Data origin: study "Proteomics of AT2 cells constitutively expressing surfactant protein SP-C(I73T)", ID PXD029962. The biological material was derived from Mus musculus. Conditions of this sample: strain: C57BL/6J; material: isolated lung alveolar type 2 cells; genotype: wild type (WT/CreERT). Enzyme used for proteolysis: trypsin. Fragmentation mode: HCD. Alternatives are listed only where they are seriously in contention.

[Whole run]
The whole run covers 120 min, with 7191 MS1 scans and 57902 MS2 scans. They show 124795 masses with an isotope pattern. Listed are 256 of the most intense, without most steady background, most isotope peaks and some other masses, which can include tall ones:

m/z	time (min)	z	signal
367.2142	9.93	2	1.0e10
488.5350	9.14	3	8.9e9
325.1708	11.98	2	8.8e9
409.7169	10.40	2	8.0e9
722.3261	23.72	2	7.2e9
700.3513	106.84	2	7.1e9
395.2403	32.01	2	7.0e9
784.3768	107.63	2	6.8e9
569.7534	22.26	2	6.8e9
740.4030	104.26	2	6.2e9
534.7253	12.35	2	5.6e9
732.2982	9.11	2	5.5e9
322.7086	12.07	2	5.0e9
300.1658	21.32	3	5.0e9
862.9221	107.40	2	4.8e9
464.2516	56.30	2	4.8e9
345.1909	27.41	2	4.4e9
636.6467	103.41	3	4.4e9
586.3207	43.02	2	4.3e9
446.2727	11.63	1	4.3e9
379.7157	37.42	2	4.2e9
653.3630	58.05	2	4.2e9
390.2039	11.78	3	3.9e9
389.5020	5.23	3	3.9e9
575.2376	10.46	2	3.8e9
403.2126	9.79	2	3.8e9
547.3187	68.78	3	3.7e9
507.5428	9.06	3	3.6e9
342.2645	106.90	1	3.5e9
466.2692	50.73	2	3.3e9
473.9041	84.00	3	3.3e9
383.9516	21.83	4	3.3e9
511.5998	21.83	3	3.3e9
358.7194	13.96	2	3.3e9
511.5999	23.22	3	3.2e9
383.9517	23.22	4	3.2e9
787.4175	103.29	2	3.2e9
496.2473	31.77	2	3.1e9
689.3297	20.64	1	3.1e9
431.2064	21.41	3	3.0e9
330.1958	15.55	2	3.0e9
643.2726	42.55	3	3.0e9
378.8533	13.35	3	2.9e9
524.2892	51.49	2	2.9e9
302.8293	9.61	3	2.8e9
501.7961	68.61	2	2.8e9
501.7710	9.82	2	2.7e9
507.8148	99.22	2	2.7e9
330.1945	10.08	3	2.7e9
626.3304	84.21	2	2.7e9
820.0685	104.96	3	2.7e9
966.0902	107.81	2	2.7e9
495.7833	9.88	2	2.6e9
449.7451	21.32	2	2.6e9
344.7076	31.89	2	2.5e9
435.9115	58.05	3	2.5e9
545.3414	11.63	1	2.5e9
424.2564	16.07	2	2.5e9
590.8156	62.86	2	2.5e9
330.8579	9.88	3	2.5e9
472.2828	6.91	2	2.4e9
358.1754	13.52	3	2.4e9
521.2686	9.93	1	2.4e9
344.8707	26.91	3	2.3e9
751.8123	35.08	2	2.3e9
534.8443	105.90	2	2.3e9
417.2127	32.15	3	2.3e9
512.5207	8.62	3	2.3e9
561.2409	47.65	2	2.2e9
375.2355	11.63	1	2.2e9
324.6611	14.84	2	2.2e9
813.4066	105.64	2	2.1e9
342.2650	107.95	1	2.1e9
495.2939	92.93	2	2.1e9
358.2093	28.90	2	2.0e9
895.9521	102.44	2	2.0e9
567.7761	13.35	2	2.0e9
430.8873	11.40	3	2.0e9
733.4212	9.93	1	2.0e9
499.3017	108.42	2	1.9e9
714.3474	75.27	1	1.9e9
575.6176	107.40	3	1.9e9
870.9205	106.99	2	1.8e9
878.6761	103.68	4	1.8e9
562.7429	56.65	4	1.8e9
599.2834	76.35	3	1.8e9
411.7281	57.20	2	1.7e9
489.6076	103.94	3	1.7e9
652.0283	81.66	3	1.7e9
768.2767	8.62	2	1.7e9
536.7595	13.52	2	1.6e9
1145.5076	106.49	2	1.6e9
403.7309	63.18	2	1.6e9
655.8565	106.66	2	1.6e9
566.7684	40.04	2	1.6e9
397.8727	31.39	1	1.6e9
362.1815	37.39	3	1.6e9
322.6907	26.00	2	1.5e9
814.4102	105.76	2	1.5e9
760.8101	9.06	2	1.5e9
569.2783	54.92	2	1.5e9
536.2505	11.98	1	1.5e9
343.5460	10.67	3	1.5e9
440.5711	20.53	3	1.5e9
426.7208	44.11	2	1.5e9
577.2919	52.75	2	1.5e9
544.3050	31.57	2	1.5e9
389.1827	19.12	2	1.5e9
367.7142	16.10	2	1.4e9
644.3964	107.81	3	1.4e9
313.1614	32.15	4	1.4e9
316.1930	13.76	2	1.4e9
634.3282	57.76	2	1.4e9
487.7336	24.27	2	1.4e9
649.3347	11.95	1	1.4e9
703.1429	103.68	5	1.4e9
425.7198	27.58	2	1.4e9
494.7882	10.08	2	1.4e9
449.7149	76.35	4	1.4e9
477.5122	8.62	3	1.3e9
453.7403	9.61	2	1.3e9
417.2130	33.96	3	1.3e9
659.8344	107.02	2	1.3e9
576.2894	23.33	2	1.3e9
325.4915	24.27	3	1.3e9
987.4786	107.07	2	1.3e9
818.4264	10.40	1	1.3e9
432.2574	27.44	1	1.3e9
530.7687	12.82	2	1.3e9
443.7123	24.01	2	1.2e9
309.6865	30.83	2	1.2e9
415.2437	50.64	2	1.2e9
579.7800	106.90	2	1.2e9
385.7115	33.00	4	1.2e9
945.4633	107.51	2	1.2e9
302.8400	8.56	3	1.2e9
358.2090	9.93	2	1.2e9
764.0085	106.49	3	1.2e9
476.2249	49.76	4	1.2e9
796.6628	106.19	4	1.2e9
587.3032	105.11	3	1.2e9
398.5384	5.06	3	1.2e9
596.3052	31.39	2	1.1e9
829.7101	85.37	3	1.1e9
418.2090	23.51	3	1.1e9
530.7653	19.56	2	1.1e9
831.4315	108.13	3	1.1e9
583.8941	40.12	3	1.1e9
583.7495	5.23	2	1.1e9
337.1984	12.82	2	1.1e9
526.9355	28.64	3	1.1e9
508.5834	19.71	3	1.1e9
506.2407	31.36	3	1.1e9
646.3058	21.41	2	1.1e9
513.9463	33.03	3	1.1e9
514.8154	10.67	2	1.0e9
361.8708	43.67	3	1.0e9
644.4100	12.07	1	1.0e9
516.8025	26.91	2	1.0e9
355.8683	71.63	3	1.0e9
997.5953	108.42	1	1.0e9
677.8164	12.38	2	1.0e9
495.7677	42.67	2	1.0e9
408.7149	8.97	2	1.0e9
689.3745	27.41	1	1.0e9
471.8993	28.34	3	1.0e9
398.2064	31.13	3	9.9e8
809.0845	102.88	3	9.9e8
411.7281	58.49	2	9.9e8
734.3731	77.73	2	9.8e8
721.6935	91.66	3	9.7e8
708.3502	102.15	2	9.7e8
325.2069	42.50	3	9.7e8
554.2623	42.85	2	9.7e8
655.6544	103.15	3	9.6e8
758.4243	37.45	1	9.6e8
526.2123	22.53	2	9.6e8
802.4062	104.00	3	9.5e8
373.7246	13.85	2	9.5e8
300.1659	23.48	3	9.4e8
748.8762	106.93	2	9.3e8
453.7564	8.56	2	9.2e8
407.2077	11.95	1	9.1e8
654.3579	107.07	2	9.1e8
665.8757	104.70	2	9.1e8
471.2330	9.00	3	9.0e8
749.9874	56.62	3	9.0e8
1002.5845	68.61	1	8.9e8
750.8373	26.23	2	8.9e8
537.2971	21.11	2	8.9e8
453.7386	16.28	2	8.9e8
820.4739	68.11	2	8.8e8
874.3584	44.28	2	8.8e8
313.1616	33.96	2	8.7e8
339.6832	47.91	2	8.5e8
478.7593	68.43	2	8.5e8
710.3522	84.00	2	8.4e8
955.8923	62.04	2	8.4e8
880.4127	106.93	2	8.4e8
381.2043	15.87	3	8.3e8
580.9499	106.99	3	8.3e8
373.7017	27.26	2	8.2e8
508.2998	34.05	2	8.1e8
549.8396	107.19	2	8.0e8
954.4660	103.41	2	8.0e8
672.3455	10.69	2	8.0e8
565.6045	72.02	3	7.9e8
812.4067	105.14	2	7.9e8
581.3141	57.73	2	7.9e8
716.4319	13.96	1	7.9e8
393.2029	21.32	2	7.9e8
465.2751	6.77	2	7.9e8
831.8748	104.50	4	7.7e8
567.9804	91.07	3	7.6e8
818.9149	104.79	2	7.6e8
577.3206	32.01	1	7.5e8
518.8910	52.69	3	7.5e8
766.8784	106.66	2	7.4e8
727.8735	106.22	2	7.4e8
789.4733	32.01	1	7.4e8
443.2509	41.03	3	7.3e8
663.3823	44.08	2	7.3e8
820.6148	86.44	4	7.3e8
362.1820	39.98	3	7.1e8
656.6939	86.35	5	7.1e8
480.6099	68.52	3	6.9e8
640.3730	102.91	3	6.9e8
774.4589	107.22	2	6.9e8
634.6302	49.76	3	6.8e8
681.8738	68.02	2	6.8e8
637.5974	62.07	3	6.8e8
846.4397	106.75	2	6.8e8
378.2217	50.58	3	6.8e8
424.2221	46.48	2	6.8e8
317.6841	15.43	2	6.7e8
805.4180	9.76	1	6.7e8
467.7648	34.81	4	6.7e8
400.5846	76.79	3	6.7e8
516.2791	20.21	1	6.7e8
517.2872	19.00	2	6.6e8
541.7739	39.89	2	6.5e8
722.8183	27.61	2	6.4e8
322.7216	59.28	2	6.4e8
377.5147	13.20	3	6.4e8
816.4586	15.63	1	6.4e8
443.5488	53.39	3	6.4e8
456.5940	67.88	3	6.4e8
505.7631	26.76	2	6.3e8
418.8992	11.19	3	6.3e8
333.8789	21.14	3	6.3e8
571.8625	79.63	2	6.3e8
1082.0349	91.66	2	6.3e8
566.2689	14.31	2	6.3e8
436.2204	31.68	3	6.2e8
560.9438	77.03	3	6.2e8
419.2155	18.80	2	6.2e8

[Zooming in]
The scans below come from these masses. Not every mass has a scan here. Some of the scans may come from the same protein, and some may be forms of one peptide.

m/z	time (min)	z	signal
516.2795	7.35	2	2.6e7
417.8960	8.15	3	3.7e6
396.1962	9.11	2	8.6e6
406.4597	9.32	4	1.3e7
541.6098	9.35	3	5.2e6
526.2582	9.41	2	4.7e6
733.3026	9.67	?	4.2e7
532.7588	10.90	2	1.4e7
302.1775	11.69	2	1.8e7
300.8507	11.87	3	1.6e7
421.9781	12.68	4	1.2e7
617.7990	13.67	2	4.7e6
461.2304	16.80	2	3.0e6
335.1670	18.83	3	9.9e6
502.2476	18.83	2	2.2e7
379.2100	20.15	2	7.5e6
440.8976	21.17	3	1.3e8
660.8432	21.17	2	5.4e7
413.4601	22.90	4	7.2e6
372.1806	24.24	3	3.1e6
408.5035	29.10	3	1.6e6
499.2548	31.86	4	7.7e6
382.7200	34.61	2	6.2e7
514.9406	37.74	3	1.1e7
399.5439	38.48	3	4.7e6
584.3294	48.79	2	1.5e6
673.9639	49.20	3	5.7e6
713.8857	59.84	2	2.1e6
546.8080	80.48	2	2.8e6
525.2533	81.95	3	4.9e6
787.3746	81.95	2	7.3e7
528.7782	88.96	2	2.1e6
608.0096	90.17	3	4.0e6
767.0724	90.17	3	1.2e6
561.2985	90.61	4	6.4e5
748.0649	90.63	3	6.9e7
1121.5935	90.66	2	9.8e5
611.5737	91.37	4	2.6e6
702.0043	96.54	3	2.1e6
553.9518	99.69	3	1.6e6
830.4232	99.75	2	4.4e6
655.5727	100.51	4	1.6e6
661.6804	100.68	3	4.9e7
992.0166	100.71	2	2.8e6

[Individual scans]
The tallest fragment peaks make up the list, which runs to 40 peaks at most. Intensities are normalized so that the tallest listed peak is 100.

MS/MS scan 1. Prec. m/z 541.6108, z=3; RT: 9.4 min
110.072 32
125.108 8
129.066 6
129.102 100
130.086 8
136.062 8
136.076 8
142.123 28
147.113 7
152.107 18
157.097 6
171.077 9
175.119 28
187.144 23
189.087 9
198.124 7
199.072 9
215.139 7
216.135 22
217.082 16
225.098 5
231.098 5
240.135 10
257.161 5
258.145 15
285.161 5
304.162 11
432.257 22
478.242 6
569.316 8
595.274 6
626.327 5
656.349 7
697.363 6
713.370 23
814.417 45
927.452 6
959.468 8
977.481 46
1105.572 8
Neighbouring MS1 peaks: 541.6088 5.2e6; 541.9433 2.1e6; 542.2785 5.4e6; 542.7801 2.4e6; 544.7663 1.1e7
Peak assignments:
175.119	y1
304.162	y2
432.257	y3
569.316	y4
285.161	y4++
656.349	y5
713.370	y6
814.417	y7
977.481	y8
1105.572	y9
215.139	b2
959.468	y8-H2O
187.144	a2
171.077	int. TS-H2O
189.087	int. TS
198.124	int. SK-H2O
199.072	int. TD-H2O
216.135	int. SK
217.082	int. TD
225.098	int. SH
240.135	int. KE-H2O
258.145	int. KE
110.072	immonium H
136.076	immonium Y
Top hit: LTDTSKYTGSHKER [0.99]

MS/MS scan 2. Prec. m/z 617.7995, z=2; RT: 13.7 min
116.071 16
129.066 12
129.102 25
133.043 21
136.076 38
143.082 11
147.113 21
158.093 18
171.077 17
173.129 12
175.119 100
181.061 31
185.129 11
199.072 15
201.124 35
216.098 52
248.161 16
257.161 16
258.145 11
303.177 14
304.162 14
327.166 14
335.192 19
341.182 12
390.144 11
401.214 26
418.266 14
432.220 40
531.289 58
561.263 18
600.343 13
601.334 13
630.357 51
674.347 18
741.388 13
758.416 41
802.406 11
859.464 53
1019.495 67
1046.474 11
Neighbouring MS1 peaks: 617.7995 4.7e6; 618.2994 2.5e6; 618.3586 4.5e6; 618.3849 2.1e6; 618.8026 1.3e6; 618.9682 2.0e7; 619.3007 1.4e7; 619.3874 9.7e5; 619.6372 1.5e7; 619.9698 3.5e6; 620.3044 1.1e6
Peak assignments:
175.119	y1
304.162	y2
432.220	y3
531.289	y4
630.357	y5
758.416	y6
859.464	y7
1019.495	y8
216.098	b2
158.093	y1-NH3
741.388	y6-NH3
199.072	b2-NH3
390.144	int. QC(cam)T
133.043	immonium C(cam)
Top hit: SQC(cam)TQVVQER [0.99]

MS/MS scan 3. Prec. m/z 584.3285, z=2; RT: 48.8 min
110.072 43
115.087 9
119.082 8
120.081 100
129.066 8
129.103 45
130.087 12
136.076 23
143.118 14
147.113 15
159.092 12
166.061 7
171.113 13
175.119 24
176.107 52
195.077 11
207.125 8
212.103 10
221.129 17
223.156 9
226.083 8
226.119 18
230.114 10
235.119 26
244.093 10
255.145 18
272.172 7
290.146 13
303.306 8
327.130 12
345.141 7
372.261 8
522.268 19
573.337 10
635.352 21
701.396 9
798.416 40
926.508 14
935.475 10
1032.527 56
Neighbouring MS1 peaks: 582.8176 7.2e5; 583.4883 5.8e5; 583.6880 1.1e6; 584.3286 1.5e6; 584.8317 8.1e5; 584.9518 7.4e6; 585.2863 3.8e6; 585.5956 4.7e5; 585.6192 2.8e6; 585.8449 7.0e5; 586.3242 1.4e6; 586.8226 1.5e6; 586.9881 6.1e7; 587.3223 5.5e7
Peak assignments:
175.119	y1
290.146	y2
573.337	y5
701.396	y6
926.508	y8
171.113	b2
143.118	a2
Top hit: AVAPQQGLLDR [0.90]
Probably mixed in: FTQDTQPHYIYSPR, charge 3, m/z 584.95; its peaks: y2 272.172, y4 522.268, y5 635.352, y6 798.416, y7 935.475, y8 1032.527

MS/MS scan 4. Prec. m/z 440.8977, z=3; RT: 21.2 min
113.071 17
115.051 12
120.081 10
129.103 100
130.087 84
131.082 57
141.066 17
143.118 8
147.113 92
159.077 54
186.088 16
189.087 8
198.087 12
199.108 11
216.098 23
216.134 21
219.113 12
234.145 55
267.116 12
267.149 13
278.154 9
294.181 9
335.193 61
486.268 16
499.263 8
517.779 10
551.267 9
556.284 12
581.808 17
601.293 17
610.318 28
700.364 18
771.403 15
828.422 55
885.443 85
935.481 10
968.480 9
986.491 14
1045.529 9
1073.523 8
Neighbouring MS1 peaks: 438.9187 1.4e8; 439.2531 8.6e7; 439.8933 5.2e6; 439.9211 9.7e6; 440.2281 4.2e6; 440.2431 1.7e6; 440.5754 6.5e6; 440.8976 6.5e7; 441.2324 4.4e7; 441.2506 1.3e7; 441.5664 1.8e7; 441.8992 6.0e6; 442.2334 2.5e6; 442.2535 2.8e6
Peak assignments:
147.113	y1
234.145	y2
335.193	y3
551.267	y5
935.481	y8
517.779	y9++
581.808	y11++
610.318	y12++
159.077	b2
216.098	b3
986.491	b10
129.103	y1-H2O
130.087	y1-NH3
216.134	y2-H2O
141.066	b2-H2O
198.087	b3-H2O
968.480	b10-H2O
131.082	a2
115.051	int. GG
186.088	int. GGA
189.087	int. TS
486.268	int. DRLT
Top hit: TGGAVDRLTDTSK [0.99]

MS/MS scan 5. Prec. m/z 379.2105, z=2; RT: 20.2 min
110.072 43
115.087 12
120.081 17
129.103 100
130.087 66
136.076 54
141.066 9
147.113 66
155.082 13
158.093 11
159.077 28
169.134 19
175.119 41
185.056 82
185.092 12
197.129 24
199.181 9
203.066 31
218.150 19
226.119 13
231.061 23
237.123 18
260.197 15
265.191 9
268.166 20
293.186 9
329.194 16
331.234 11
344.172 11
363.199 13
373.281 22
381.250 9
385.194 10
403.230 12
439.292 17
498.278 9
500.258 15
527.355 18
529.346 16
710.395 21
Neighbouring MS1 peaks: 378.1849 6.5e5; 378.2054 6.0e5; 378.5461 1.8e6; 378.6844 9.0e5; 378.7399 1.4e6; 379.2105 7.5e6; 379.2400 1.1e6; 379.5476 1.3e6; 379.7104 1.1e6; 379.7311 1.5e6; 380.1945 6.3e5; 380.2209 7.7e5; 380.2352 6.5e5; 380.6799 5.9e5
Peak assignments:
147.113	y1
218.150	y2
331.234	y3
527.355	y5
231.061	b2
129.103	y1-H2O
130.087	y1-NH3
203.066	a2
381.250	int. PVLA
Top hit: DDPVLAK [0.98]

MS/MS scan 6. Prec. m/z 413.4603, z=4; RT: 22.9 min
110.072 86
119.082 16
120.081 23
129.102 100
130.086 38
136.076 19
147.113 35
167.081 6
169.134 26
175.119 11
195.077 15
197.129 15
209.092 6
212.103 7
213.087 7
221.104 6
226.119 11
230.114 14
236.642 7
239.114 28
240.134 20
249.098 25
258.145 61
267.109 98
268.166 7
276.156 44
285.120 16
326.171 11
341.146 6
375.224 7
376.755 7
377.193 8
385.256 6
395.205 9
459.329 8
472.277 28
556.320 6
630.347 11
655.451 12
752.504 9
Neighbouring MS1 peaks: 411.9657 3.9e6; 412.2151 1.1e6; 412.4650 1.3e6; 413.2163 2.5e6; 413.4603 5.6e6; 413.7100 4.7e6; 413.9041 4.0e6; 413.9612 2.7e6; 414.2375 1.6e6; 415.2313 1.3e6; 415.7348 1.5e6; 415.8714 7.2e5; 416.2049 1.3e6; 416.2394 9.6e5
Peak assignments:
147.113	y1
276.156	y2
375.224	y3
472.277	y4
236.642	y4++
630.347	y6
230.114	b2
129.102	y1-H2O
130.086	y1-NH3
258.145	y2-H2O
212.103	b2-H2O
213.087	b2-NH3
169.134	int. PV-CO
197.129	int. PV
268.166	int. APV
326.171	int. PVE
110.072	immonium H
120.081	immonium F
136.076	immonium Y
Top hit: TQDKFTYHSAPVEK [0.90]

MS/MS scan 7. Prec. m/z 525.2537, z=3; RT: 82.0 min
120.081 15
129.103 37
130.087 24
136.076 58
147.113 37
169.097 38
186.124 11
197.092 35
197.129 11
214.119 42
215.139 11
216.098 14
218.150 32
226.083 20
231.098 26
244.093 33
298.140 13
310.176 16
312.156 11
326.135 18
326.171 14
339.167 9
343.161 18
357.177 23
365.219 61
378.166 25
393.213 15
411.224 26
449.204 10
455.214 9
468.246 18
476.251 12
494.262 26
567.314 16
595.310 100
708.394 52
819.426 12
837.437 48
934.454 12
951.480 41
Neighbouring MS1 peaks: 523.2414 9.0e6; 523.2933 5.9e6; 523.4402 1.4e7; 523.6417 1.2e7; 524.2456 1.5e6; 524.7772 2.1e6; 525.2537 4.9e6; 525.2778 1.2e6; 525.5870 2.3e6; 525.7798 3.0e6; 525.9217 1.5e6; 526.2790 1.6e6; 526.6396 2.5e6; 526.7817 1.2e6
Peak assignments:
147.113	y1
310.176	y2
468.246	y4
567.314	y5
244.093	b2
357.177	b3
129.103	y1-H2O
130.087	y1-NH3
226.083	b2-H2O
339.167	b3-H2O
216.098	a2
136.076	immonium Y
Top hit: QDILDDSGYVSAYK [0.90]

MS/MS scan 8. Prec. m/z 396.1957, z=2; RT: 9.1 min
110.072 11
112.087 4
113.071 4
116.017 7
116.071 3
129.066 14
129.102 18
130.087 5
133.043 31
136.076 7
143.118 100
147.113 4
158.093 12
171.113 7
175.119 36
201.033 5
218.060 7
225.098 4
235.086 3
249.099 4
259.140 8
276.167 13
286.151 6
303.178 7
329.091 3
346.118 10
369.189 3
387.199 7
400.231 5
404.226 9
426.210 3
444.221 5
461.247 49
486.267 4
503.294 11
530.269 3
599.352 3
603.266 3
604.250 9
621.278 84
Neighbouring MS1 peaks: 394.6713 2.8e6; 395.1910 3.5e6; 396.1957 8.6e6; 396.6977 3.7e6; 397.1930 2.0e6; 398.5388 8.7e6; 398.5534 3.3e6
Peak assignments:
175.119	y1
276.167	y2
404.226	y3
461.247	y4
621.278	y5
171.113	b2
158.093	y1-NH3
259.140	y2-NH3
387.199	y3-NH3
444.221	y4-NH3
603.266	y5-H2O
604.250	y5-NH3
143.118	a2
218.060	int. C(cam)G
346.118	int. C(cam)GQ
112.087	immonium R-NH3
133.043	immonium C(cam)
Top hit: GIC(cam)GQTR [0.99]

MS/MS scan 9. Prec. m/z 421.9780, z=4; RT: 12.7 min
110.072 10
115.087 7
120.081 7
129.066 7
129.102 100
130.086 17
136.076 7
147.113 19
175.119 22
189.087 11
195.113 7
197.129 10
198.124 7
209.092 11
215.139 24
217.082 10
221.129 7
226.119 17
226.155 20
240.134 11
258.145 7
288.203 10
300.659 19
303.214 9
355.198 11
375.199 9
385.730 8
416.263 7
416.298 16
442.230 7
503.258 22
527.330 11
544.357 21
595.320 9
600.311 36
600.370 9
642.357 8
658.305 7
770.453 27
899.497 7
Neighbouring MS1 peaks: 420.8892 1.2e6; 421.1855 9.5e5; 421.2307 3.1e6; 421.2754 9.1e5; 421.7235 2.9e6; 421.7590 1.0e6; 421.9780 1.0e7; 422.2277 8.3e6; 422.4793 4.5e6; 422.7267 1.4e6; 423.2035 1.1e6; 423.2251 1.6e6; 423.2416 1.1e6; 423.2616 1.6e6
Peak assignments:
147.113	y1
770.453	y7
385.730	y7++
600.311	b5
300.659	b5++
129.102	y1-H2O
130.086	y1-NH3
Top hit: LPM(ox)NKEWPANLDLK [0.60]

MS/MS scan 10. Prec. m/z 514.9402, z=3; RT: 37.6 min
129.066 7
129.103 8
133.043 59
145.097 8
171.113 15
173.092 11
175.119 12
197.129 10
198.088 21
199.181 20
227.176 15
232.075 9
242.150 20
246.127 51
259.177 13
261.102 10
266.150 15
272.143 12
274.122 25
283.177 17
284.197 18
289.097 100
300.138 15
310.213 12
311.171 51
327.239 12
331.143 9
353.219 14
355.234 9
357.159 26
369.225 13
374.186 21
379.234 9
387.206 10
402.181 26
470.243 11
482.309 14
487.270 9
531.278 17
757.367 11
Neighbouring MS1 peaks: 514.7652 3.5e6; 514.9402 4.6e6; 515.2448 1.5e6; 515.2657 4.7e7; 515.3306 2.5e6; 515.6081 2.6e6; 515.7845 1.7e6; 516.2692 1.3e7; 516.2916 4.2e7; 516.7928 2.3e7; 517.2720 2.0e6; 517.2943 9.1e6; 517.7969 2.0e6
Peak assignments:
531.278	y5
387.206	y7++
129.103	y1-H2O
Top hit: SKGPATVEELPSEAK [0.60]; or IQQKQQEEERAR [0.05]
The evidence is split between these peptides.

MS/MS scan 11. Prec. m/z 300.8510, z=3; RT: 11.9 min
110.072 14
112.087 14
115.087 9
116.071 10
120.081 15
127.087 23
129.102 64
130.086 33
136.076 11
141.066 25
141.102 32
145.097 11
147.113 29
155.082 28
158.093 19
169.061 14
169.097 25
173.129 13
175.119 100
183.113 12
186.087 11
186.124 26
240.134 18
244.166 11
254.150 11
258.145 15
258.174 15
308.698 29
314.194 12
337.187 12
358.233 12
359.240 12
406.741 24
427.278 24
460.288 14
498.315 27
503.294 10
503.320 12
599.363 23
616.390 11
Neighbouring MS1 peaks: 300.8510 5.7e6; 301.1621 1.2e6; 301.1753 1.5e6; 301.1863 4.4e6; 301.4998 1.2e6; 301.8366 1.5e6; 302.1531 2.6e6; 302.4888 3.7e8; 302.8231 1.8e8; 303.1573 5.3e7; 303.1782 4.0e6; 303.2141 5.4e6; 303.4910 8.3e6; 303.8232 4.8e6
Peak assignments:
175.119	y1
258.174	y4++
616.390	y5
308.698	y5++
358.233	y6++
186.087	b2
314.194	y2-NH3
427.278	y3-NH3
498.315	y4-NH3
599.363	y5-NH3
406.741	y7-NH3++
169.061	b2-NH3
158.093	a2
112.087	immonium R-NH3
Top hit: ANVTAIRR [0.99]

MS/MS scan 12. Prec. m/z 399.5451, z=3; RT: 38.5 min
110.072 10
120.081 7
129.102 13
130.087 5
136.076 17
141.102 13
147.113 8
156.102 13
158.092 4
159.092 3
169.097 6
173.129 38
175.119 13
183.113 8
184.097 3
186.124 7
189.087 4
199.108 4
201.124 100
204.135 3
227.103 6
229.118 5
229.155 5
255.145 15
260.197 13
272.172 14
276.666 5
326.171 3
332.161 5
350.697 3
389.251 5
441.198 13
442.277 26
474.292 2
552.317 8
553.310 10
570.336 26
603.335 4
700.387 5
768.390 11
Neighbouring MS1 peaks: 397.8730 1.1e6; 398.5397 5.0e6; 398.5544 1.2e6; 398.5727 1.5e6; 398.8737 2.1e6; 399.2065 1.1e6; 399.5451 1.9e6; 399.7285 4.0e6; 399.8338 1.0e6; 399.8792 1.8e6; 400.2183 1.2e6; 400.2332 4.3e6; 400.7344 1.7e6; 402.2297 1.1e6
Peak assignments:
147.113	y1
204.135	y2
389.251	y3
552.317	y4
768.390	y6
229.118	b2
129.102	y1-H2O
130.087	y1-NH3
186.124	y2-H2O
201.124	a2
136.076	immonium Y
Top hit: DISLSEYK(cam)GK [0.75]

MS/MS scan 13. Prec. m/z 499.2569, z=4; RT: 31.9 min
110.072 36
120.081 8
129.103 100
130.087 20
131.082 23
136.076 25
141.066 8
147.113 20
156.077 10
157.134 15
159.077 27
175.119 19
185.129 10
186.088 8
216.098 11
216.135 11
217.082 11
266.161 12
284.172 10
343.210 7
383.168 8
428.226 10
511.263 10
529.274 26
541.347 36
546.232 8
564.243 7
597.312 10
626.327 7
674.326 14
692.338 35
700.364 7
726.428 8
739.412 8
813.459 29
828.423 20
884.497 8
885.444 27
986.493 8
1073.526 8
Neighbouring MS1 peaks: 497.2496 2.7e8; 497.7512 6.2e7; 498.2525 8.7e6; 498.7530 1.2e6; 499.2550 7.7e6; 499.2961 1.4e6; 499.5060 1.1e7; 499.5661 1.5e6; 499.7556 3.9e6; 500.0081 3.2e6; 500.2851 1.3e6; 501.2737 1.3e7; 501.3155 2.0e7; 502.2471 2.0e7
Against scan 4, this peptide measures about 673.33 Da heavier. The peaks in common include that scan's b2, b3, b10 and y1.
Peak assignments:
147.113	y1
284.172	y2
428.226	y4
529.274	y5
692.338	y6
159.077	b2
216.098	b3
986.493	b10
129.103	y1-H2O
130.087	y1-NH3
266.161	y2-H2O
511.263	y5-H2O
674.326	y6-H2O
141.066	b2-H2O
131.082	a2
186.088	int. GGA
216.135	int. SK
217.082	int. TD
383.168	int. TGSH
110.072	immonium H
136.076	immonium Y
Top hit: TGGAVDRLTDTSKYTGSHK [0.90]

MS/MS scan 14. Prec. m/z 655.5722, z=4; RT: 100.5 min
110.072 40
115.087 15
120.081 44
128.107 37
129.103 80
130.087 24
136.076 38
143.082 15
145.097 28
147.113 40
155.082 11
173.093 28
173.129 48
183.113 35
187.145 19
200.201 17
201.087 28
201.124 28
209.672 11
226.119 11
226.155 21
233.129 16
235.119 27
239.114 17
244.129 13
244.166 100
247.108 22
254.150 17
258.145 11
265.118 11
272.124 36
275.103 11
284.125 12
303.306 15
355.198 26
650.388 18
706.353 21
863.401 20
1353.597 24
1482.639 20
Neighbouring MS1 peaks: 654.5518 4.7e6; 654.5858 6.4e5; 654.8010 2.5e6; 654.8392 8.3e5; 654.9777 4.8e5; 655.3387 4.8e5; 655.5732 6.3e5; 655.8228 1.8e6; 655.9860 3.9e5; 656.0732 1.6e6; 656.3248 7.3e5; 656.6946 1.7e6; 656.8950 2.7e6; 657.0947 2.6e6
Peak assignments:
147.113	y1
244.166	y2
863.401	y14++
201.124	b2
129.103	y1-H2O
130.087	y1-NH3
226.155	y2-H2O
355.198	y3-H2O
183.113	b2-H2O
254.150	b3-H2O
173.129	a2
115.087	int. AA-CO
143.082	int. AA
145.097	int. TA-CO
155.082	int. TA-H2O
173.093	int. TA
201.087	int. AE
226.119	int. TAA-H2O
235.119	int. HP
239.114	int. TH
244.129	int. TAA
272.124	int. AAE
110.072	immonium H
120.081	immonium F
136.076	immonium Y
Top hit: VTAAEALTHPYFESLRDTEDEPK [0.60]

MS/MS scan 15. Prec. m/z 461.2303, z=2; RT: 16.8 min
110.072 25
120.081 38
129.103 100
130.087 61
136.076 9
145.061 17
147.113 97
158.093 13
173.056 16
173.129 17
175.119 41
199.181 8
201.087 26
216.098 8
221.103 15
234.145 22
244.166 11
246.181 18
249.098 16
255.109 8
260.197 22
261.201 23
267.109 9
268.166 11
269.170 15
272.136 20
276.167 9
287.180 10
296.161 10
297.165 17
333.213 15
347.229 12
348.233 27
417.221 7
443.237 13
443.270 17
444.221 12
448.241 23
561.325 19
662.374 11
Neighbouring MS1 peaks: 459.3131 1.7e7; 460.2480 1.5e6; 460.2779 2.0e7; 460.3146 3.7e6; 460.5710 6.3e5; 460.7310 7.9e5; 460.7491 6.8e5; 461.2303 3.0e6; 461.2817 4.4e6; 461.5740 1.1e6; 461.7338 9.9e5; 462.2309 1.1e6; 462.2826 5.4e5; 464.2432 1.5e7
Peak assignments:
147.113	y1
246.181	y2
333.213	y3
448.241	y4
561.325	y5
662.374	y6
173.056	b2
129.103	y1-H2O
130.087	y1-NH3
145.061	a2
Top hit: DGSTIDSVK [0.99]

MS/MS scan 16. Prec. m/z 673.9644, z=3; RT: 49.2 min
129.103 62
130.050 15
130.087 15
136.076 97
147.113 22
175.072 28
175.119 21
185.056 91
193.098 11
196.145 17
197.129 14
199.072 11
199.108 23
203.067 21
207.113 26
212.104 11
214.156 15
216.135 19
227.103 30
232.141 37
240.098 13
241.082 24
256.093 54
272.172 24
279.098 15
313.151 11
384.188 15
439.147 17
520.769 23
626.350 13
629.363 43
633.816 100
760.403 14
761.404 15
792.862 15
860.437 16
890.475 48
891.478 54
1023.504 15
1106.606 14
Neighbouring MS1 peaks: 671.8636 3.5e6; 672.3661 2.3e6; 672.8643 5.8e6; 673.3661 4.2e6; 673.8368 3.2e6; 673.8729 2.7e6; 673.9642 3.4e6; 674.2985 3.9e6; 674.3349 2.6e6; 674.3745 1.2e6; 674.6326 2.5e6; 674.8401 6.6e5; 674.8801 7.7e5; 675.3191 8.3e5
Peak assignments:
175.119	y1
272.172	y2
520.769	y8++
633.816	y10++
203.067	b2
860.437	y7-NH3
1023.504	y8-NH3
185.056	b2-H2O
256.093	b3-H2O
175.072	a2
199.108	int. PE-CO
227.103	int. PE
279.098	int. YD
136.076	immonium Y
Top hit: DSAYDSDPEYSSFQRPR [0.90]

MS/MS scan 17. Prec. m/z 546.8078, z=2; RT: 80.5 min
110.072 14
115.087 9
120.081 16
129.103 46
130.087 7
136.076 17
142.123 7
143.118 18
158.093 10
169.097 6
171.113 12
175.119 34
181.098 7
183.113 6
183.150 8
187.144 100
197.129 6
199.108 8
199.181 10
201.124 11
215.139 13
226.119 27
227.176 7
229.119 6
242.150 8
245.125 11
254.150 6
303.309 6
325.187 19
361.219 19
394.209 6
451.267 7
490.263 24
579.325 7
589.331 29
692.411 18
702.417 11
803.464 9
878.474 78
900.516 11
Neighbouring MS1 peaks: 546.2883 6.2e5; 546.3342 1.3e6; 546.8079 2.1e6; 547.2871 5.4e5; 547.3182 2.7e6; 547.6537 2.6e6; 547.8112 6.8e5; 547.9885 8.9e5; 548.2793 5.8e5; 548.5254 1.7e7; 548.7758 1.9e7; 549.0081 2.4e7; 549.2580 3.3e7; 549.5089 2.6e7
Peak assignments:
175.119	y1
451.267	y3
579.325	y4
692.411	y5
878.474	y7
215.139	b2
158.093	y1-NH3
197.129	b2-H2O
254.150	b3-H2O
187.144	a2
143.118	int. LG-CO
171.113	int. LG
242.150	int. LQ
136.076	immonium Y
Top hit: TLGELQLYR [0.99]

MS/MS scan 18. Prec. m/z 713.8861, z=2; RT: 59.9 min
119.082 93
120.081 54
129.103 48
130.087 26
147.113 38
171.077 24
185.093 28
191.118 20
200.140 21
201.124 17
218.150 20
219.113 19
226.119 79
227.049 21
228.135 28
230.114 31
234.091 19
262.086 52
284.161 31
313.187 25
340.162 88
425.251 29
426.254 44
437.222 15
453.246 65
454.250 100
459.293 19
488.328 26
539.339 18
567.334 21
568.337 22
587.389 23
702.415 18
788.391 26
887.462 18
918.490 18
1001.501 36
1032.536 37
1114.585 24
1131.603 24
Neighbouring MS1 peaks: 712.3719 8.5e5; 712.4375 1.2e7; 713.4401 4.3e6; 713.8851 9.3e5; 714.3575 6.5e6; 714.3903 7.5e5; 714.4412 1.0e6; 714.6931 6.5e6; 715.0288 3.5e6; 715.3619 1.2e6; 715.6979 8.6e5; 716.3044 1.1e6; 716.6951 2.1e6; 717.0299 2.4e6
Peak assignments:
788.391	y6
887.462	y7
1001.501	y8
1114.585	y9
313.187	b3
Top hit: LAQLNVQEENIR [0.90]
Probably mixed in: TC(cam)TTVAFTQVNSEDKGALAK, charge 3, m/z 714.36; its peaks: y1 147.113, y2 218.150, b2 262.086, y5 459.293, y6 587.389, y7 702.415, y9 918.490, y10 1032.536, y11 1131.603

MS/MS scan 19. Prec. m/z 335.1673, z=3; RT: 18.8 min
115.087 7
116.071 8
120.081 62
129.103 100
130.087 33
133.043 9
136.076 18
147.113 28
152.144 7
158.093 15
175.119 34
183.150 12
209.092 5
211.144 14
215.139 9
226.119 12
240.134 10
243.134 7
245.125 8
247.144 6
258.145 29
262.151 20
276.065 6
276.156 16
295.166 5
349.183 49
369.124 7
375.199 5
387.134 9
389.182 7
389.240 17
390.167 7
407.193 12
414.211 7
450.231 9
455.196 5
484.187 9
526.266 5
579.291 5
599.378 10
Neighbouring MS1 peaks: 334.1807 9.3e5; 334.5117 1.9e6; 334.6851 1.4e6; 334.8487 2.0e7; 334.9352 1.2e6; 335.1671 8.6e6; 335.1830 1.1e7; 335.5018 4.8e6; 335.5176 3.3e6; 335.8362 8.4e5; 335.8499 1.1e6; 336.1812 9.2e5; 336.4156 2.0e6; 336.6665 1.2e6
Peak assignments:
175.119	y1
262.151	y2
349.183	y3
450.231	y4
407.193	b3
158.093	y1-NH3
245.125	y2-NH3
579.291	y5-H2O
389.182	b3-H2O
390.167	b3-NH3
120.081	immonium F
136.076	immonium Y
Top hit: KYDFTSSR [0.99]

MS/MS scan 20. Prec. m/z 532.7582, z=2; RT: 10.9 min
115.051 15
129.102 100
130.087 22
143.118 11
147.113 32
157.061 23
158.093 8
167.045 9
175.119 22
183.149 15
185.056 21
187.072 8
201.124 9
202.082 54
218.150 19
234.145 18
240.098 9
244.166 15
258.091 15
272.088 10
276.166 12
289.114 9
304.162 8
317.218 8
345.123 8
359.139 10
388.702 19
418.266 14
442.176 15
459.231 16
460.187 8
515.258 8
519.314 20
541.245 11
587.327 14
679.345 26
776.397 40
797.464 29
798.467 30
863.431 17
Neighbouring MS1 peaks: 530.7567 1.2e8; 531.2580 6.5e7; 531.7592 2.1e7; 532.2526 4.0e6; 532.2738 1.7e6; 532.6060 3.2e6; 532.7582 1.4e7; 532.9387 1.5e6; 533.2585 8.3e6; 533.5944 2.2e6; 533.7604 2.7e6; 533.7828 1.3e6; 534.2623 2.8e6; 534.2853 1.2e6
Peak assignments:
147.113	y1
218.150	y2
317.218	y3
418.266	y4
519.314	y5
679.345	y6
776.397	y7
388.702	y7++
863.431	y8
202.082	b2
289.114	b3
129.102	y1-H2O
130.087	y1-NH3
201.124	y2-NH3
185.056	b2-NH3
272.088	b3-NH3
258.091	int. PC(cam)
345.123	int. SPC(cam)
359.139	int. PC(cam)T
460.187	int. PC(cam)TT
Top hit: SNSPC(cam)TTVAK [0.99]

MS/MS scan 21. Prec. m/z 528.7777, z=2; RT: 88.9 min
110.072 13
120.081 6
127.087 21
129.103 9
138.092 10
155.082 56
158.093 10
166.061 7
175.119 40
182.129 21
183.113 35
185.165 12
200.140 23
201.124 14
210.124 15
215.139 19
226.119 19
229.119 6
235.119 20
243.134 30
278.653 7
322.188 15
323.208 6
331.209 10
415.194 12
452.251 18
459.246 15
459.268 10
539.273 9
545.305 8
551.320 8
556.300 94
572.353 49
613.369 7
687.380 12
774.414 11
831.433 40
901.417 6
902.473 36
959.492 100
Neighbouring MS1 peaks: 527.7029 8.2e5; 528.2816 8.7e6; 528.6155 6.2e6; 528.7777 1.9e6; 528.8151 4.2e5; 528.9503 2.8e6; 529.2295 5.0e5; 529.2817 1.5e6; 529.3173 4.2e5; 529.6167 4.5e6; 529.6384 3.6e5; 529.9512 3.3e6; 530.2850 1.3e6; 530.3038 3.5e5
Peak assignments:
175.119	y1
331.209	y3
459.268	y4
572.353	y5
687.380	y6
774.414	y7
831.433	y8
902.473	y9
959.492	y10
155.082	b2
226.119	b3
158.093	y1-NH3
127.087	a2
201.124	int. DL-CO
229.119	int. DL
Top hit: PGAGSDLQGVR [0.99]

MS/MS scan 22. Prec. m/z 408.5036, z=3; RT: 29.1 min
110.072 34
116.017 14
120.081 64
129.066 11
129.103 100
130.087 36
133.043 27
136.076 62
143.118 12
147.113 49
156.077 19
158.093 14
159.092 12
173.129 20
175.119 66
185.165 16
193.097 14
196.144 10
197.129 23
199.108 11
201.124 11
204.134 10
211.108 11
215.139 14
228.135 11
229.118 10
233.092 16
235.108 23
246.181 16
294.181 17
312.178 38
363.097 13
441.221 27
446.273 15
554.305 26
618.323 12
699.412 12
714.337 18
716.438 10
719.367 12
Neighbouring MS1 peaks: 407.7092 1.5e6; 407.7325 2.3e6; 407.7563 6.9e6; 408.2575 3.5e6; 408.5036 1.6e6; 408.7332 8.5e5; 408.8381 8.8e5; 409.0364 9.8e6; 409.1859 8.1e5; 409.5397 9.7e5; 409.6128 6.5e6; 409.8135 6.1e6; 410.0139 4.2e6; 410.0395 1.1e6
Peak assignments:
175.119	y1
312.178	y2
441.221	y3
554.305	y4
714.337	y5
363.097	b3
158.093	y1-NH3
133.043	a1
110.072	immonium H
120.081	immonium F
Top hit: C(cam)SDFC(cam)IEHR [0.99]

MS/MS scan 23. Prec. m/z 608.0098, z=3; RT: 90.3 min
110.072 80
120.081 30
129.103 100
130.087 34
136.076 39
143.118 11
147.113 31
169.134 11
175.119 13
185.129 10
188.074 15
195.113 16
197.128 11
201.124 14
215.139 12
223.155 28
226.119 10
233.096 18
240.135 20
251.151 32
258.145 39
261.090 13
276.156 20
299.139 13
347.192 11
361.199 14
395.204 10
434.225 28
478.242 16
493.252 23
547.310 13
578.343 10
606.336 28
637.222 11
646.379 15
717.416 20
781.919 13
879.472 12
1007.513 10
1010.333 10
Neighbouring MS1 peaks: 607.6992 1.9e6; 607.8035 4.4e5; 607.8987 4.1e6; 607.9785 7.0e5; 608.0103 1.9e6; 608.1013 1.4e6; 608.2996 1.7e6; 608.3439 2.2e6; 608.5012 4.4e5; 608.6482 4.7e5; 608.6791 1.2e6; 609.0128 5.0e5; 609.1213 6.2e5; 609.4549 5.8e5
Peak assignments:
147.113	y1
276.156	y2
347.192	y3
434.225	y4
547.310	y5
646.379	y6
717.416	y7
251.151	b2
493.252	b4
606.336	b5
129.103	y1-H2O
130.087	y1-NH3
258.145	y2-H2O
361.199	b3-H2O
223.155	a2
578.343	a5
185.129	int. IA
201.124	int. LS
110.072	immonium H
Top hit: HLQNLKEEIAVLSAEK [0.99]

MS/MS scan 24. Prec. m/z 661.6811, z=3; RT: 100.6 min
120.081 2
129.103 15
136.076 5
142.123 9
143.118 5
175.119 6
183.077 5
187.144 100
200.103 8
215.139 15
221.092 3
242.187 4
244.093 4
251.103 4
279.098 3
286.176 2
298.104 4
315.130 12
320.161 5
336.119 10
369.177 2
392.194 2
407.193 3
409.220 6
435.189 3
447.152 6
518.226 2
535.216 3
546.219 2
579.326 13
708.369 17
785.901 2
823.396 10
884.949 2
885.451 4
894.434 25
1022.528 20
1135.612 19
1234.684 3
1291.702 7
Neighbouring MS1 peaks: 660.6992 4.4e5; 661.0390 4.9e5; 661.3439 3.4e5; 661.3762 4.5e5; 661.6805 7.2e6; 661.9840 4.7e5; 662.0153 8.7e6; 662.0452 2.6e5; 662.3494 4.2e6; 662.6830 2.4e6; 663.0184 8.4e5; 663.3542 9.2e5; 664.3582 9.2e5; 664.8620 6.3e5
Peak assignments:
175.119	y1
409.220	y3
579.326	y5
708.369	y6
823.396	y7
894.434	y8
1022.528	y9
1135.612	y10
1234.684	y11
1291.702	y12
884.949	y16++
215.139	b2
286.176	b3
392.194	y3-NH3
187.144	a2
200.103	int. AQ
221.092	int. YG
242.187	int. LK
244.093	int. QD
251.103	int. DY-CO
279.098	int. DY
315.130	int. AQD
320.161	int. YGV
336.119	int. DYG
435.189	int. DYGV
120.081	immonium F
136.076	immonium Y
885.451	y16++ iso1
Top hit: TIAQDYGVLKADEGISFR [0.99]

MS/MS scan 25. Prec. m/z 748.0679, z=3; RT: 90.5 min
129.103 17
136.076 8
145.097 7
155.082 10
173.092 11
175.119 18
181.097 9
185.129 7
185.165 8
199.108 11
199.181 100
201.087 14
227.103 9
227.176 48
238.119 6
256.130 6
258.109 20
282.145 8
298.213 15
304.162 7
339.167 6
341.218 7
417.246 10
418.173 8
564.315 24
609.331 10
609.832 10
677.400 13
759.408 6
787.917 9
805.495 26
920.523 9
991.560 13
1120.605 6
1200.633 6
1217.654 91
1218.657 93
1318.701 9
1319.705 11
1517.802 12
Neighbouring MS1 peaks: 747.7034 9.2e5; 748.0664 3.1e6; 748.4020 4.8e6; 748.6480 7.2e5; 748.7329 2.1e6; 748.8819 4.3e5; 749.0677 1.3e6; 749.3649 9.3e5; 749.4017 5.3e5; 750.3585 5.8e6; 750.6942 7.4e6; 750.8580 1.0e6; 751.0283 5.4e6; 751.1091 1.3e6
Peak assignments:
175.119	y1
304.162	y2
417.246	y3
564.315	y4
677.400	y5
805.495	y6
920.523	y7
991.560	y8
1120.605	y9
1217.654	y10
609.331	y10++
1318.701	y11
227.176	b2
298.213	b3
1200.633	y10-NH3
199.181	a2
155.082	int. GP
173.092	int. AE-CO
181.097	int. PT-H2O
185.129	int. IA
199.108	int. PT
201.087	int. AE
227.103	int. PE
238.119	int. GPT-H2O
256.130	int. GPT
258.109	int. AEG
609.832	y10++ iso1
1218.657	y10 iso1
1319.705	y11 iso1
Top hit: IIAEGANGPTTPEADKIFLER [0.99]

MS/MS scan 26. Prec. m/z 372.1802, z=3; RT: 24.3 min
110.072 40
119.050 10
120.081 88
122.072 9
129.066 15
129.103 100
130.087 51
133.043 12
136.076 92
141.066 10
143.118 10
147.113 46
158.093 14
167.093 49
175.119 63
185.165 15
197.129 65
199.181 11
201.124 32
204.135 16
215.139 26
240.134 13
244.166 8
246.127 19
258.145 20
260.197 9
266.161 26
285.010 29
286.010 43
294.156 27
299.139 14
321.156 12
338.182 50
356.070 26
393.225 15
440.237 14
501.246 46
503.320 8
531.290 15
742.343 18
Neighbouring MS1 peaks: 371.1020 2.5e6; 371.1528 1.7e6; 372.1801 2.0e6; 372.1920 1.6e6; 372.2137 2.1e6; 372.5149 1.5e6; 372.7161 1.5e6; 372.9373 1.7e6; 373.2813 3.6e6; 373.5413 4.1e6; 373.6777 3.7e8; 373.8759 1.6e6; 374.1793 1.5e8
Peak assignments:
175.119	y1
440.237	y4
742.343	y7
158.093	y1-NH3
110.072	immonium H
133.043	immonium C(cam)
Top hit: VC(cam)LGNMGHAR [0.90]

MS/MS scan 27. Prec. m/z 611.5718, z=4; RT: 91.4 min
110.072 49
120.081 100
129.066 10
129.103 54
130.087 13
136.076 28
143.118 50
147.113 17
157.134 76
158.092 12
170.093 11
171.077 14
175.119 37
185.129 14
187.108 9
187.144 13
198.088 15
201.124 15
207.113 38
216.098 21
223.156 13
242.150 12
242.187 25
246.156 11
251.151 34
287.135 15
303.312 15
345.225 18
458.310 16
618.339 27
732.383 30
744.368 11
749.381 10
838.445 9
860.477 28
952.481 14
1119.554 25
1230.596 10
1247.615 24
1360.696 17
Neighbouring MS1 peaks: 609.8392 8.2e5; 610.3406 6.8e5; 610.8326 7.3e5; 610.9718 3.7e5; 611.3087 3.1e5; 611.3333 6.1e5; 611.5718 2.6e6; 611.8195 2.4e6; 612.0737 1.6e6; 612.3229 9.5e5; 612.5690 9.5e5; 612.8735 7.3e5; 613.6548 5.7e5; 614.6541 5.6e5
Peak assignments:
175.119	y1
246.156	y2
345.225	y3
458.310	y4
618.339	y5
732.383	y6
860.477	y7
1119.554	y10
1247.615	y11
1360.696	y12
749.381	y13++
185.129	b2
158.092	y1-NH3
1230.596	y11-NH3
744.368	b7-H2O
157.134	a2
198.088	int. QS-H2O
216.098	int. QS
223.156	int. LH-CO
242.150	int. IQ
251.151	int. LH
287.135	int. TNA
110.072	immonium H
120.081	immonium F
Top hit: AIQSFTNALHLQSGDKNC(cam)LVAR [0.99]

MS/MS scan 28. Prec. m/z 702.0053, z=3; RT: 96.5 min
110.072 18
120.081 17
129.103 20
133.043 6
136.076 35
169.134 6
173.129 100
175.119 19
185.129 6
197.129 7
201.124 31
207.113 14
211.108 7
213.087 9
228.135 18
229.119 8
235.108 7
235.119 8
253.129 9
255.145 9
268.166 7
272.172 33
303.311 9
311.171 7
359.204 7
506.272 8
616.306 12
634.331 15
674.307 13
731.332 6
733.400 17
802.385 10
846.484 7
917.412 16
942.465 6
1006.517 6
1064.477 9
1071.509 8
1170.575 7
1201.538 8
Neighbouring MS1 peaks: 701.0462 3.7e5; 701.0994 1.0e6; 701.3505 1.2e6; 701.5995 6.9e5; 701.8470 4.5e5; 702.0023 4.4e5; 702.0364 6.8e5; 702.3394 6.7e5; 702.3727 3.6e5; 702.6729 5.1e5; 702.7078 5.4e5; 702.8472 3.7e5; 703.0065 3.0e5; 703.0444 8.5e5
Peak assignments:
175.119	y1
272.172	y2
616.306	y5
731.332	y6
917.412	y7
1064.477	y8
1201.538	y9
201.124	b2
255.145	y2-NH3
311.171	b4-H2O
173.129	a2
169.134	int. PV-CO
185.129	int. LA
197.129	int. PV
110.072	immonium H
120.081	immonium F
136.076	immonium Y
Top hit: SLAGYTPVNHFWDQSEPR [0.90]

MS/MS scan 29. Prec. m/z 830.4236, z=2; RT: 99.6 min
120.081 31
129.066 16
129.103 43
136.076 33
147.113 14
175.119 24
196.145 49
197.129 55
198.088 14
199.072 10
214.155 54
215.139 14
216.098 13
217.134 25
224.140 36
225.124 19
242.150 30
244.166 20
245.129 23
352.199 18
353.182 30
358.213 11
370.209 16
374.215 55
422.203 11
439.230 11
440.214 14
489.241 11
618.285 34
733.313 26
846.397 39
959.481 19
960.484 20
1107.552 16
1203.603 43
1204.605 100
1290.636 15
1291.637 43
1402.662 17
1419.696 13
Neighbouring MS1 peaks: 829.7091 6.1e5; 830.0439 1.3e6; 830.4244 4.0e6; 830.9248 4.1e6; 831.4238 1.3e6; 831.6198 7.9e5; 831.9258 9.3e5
Peak assignments:
175.119	y1
374.215	y3
489.241	y4
618.285	y5
733.313	y6
846.397	y7
959.481	y8
1203.603	y10
1290.636	y11
242.150	b2
370.209	b3
224.140	b2-H2O
225.124	b2-NH3
352.199	b3-H2O
353.182	b3-NH3
439.230	b4-H2O
440.214	b4-NH3
214.155	a2
198.088	int. QS-H2O
216.098	int. QS
217.134	int. PF-CO
245.129	int. PF
358.213	int. PFI
120.081	immonium F
960.484	y8 iso1
Top hit: QLQSPFILDEDQAR [0.99]

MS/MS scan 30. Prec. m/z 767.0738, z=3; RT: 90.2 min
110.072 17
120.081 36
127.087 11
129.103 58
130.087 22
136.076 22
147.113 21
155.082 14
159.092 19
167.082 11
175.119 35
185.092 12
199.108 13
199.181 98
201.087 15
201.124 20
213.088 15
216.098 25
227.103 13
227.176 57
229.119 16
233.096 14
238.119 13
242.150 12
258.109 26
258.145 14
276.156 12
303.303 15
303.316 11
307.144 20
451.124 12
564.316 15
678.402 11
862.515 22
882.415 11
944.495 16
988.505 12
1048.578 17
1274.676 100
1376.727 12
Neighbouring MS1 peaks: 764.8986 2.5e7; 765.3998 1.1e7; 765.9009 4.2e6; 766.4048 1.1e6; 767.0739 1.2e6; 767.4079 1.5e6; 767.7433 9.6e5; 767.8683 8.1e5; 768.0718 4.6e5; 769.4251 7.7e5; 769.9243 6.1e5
Peak assignments:
175.119	y1
564.316	y4
862.515	y6
1048.578	y8
1274.676	y10
227.176	b2
199.181	a2
127.087	int. GP-CO
155.082	int. GP
199.108	int. PT
201.087	int. AE
227.103	int. PE
258.109	int. AEG
120.081	immonium F
Top hit: IIAEGANGPTTPEADK(cam)IFLER [0.40]

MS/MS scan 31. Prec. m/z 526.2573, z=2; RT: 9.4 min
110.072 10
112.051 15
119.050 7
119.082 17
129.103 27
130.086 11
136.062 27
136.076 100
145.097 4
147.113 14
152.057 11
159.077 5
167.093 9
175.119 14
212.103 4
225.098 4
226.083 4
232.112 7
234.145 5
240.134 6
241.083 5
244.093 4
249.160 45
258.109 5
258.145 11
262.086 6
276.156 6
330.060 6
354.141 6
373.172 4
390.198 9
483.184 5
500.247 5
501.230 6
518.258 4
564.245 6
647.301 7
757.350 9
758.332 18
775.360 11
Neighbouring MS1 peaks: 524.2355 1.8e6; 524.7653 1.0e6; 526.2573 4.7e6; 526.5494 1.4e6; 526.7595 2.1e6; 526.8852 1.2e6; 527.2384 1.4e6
Peak assignments:
147.113	y1
276.156	y2
390.198	y3
518.258	y4
647.301	y5
775.360	y6
129.103	y1-H2O
130.086	y1-NH3
258.145	y2-H2O
373.172	y3-NH3
500.247	y4-H2O
501.230	y4-NH3
757.350	y6-H2O
249.160	a2
226.083	int. NE-H2O
244.093	int. NE
258.109	int. QE
136.076	immonium Y
Top hit: YIQEQNEK [0.99]

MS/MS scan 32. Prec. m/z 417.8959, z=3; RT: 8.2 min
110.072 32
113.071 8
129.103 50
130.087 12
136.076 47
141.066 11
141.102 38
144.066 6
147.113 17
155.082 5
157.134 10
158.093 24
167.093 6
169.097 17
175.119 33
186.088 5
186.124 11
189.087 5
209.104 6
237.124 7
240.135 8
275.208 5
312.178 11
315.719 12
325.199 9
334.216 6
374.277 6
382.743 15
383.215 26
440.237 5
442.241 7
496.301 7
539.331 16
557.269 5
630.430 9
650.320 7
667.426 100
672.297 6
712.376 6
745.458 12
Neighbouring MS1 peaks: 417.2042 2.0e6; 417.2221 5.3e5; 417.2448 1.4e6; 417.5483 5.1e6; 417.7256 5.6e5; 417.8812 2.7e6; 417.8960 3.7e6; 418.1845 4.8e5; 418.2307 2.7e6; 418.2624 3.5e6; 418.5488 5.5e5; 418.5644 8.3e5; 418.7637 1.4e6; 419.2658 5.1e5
Peak assignments:
147.113	y1
275.208	y2
374.277	y3
630.430	y5
315.719	y5++
745.458	y6
186.088	b2
129.103	y1-H2O
130.087	y1-NH3
158.093	a2
136.076	immonium Y
Top hit: NAGTYDAK(cam)VKK [0.75]

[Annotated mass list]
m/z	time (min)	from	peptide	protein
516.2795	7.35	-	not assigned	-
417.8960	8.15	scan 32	NAGTYDAK(cam)VKK (uncertain)	Tppp3, if the peptide is right
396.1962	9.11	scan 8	GIC(cam)GQTR	Ester hydrolase C11orf54 homolog (Q91V76)
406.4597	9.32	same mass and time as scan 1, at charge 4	LTDTSKYTGSHKER	Tppp3
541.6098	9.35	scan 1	LTDTSKYTGSHKER	Tppp3
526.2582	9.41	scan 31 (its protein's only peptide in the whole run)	YIQEQNEK	Golga7 (or a close relative) (rests on one peptide)
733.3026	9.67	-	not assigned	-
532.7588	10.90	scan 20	SNSPC(cam)TTVAK	Spata18
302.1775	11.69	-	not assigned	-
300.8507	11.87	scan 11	ANVTAIRR	Cct3
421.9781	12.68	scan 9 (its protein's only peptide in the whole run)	LPM(ox)NKEWPANLDLK (uncertain)	Cps1, if the peptide is right (rests on one peptide)
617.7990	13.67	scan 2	SQC(cam)TQVVQER	Dsp
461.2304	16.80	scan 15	DGSTIDSVK	Gipc2
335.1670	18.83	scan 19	KYDFTSSR	Tecr
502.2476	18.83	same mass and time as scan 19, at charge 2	KYDFTSSR	Tecr
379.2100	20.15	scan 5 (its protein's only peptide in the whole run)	DDPVLAK	Riox2 (rests on one peptide)
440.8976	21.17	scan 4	TGGAVDRLTDTSK	Tppp3
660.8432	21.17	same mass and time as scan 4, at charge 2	TGGAVDRLTDTSK	Tppp3
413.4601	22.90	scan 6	TQDKFTYHSAPVEK	Spata6
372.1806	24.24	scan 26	VC(cam)LGNMGHAR	Ift140
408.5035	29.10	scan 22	C(cam)SDFC(cam)IEHR	Ift140
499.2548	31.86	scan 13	TGGAVDRLTDTSKYTGSHK	Tppp3
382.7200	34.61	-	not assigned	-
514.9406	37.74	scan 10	SKGPATVEELPSEAK (uncertain)	Gipc2, if the peptide is right
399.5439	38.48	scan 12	DISLSEYK(cam)GK (uncertain)	Prdx1, if the peptide is right
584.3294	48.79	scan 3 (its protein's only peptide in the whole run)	AVAPQQGLLDR	Zmym4 (rests on one peptide)
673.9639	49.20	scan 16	DSAYDSDPEYSSFQRPR	Spata6
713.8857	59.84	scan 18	LAQLNVQEENIR	Cep164
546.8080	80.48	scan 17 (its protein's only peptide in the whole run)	TLGELQLYR	Nab2 (or a close relative) (rests on one peptide)
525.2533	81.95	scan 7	QDILDDSGYVSAYK	Tppp3
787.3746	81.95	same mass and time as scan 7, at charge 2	QDILDDSGYVSAYK	Tppp3
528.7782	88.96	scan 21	PGAGSDLQGVR	Acadl
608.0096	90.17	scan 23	HLQNLKEEIAVLSAEK	Spata18
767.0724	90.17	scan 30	IIAEGANGPTTPEADK(cam)IFLER (only a guess)	Glud1, if the peptide is right
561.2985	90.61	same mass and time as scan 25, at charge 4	IIAEGANGPTTPEADKIFLER	Glud1
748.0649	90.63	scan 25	IIAEGANGPTTPEADKIFLER	Glud1
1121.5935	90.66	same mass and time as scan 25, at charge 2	IIAEGANGPTTPEADKIFLER	Glud1
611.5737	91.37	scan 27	AIQSFTNALHLQSGDKNC(cam)LVAR	Odad4
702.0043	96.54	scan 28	SLAGYTPVNHFWDQSEPR	Ift140
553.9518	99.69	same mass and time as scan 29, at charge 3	QLQSPFILDEDQAR	Uap1l1
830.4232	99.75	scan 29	QLQSPFILDEDQAR	Uap1l1
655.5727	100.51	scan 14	VTAAEALTHPYFESLRDTEDEPK (uncertain)	Mapk12, if the peptide is right
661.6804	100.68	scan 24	TIAQDYGVLKADEGISFR	Prdx1
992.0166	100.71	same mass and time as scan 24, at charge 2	TIAQDYGVLKADEGISFR	Prdx1

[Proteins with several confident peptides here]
- Scans 1, 4, 7 and 13: 4 peptides of Tubulin polymerization-promoting protein family member 3 (Tppp3, Q9CRB6). These scans cover residues 118-138 and 152-165 of its 176 residues. Scan 32 may belong here too.
- Scans 6 and 16: 2 peptides of Spermatogenesis-associated protein 6 (Spata6, Q3U6K5). These scans cover residues 161-174 and 419-435 of its 488 residues.
- Scans 20 and 23: 2 peptides of Mitochondria-eating protein (Spata18, Q0P557). These scans cover residues 219-234 and 271-280 of its 537 residues.
- Scans 22, 26 and 28: 3 peptides of Intraflagellar transport protein 140 homolog (Ift140, E9PY46). These scans cover residues 642-659, 823-832 and 1130-1138 of its 1464 residues.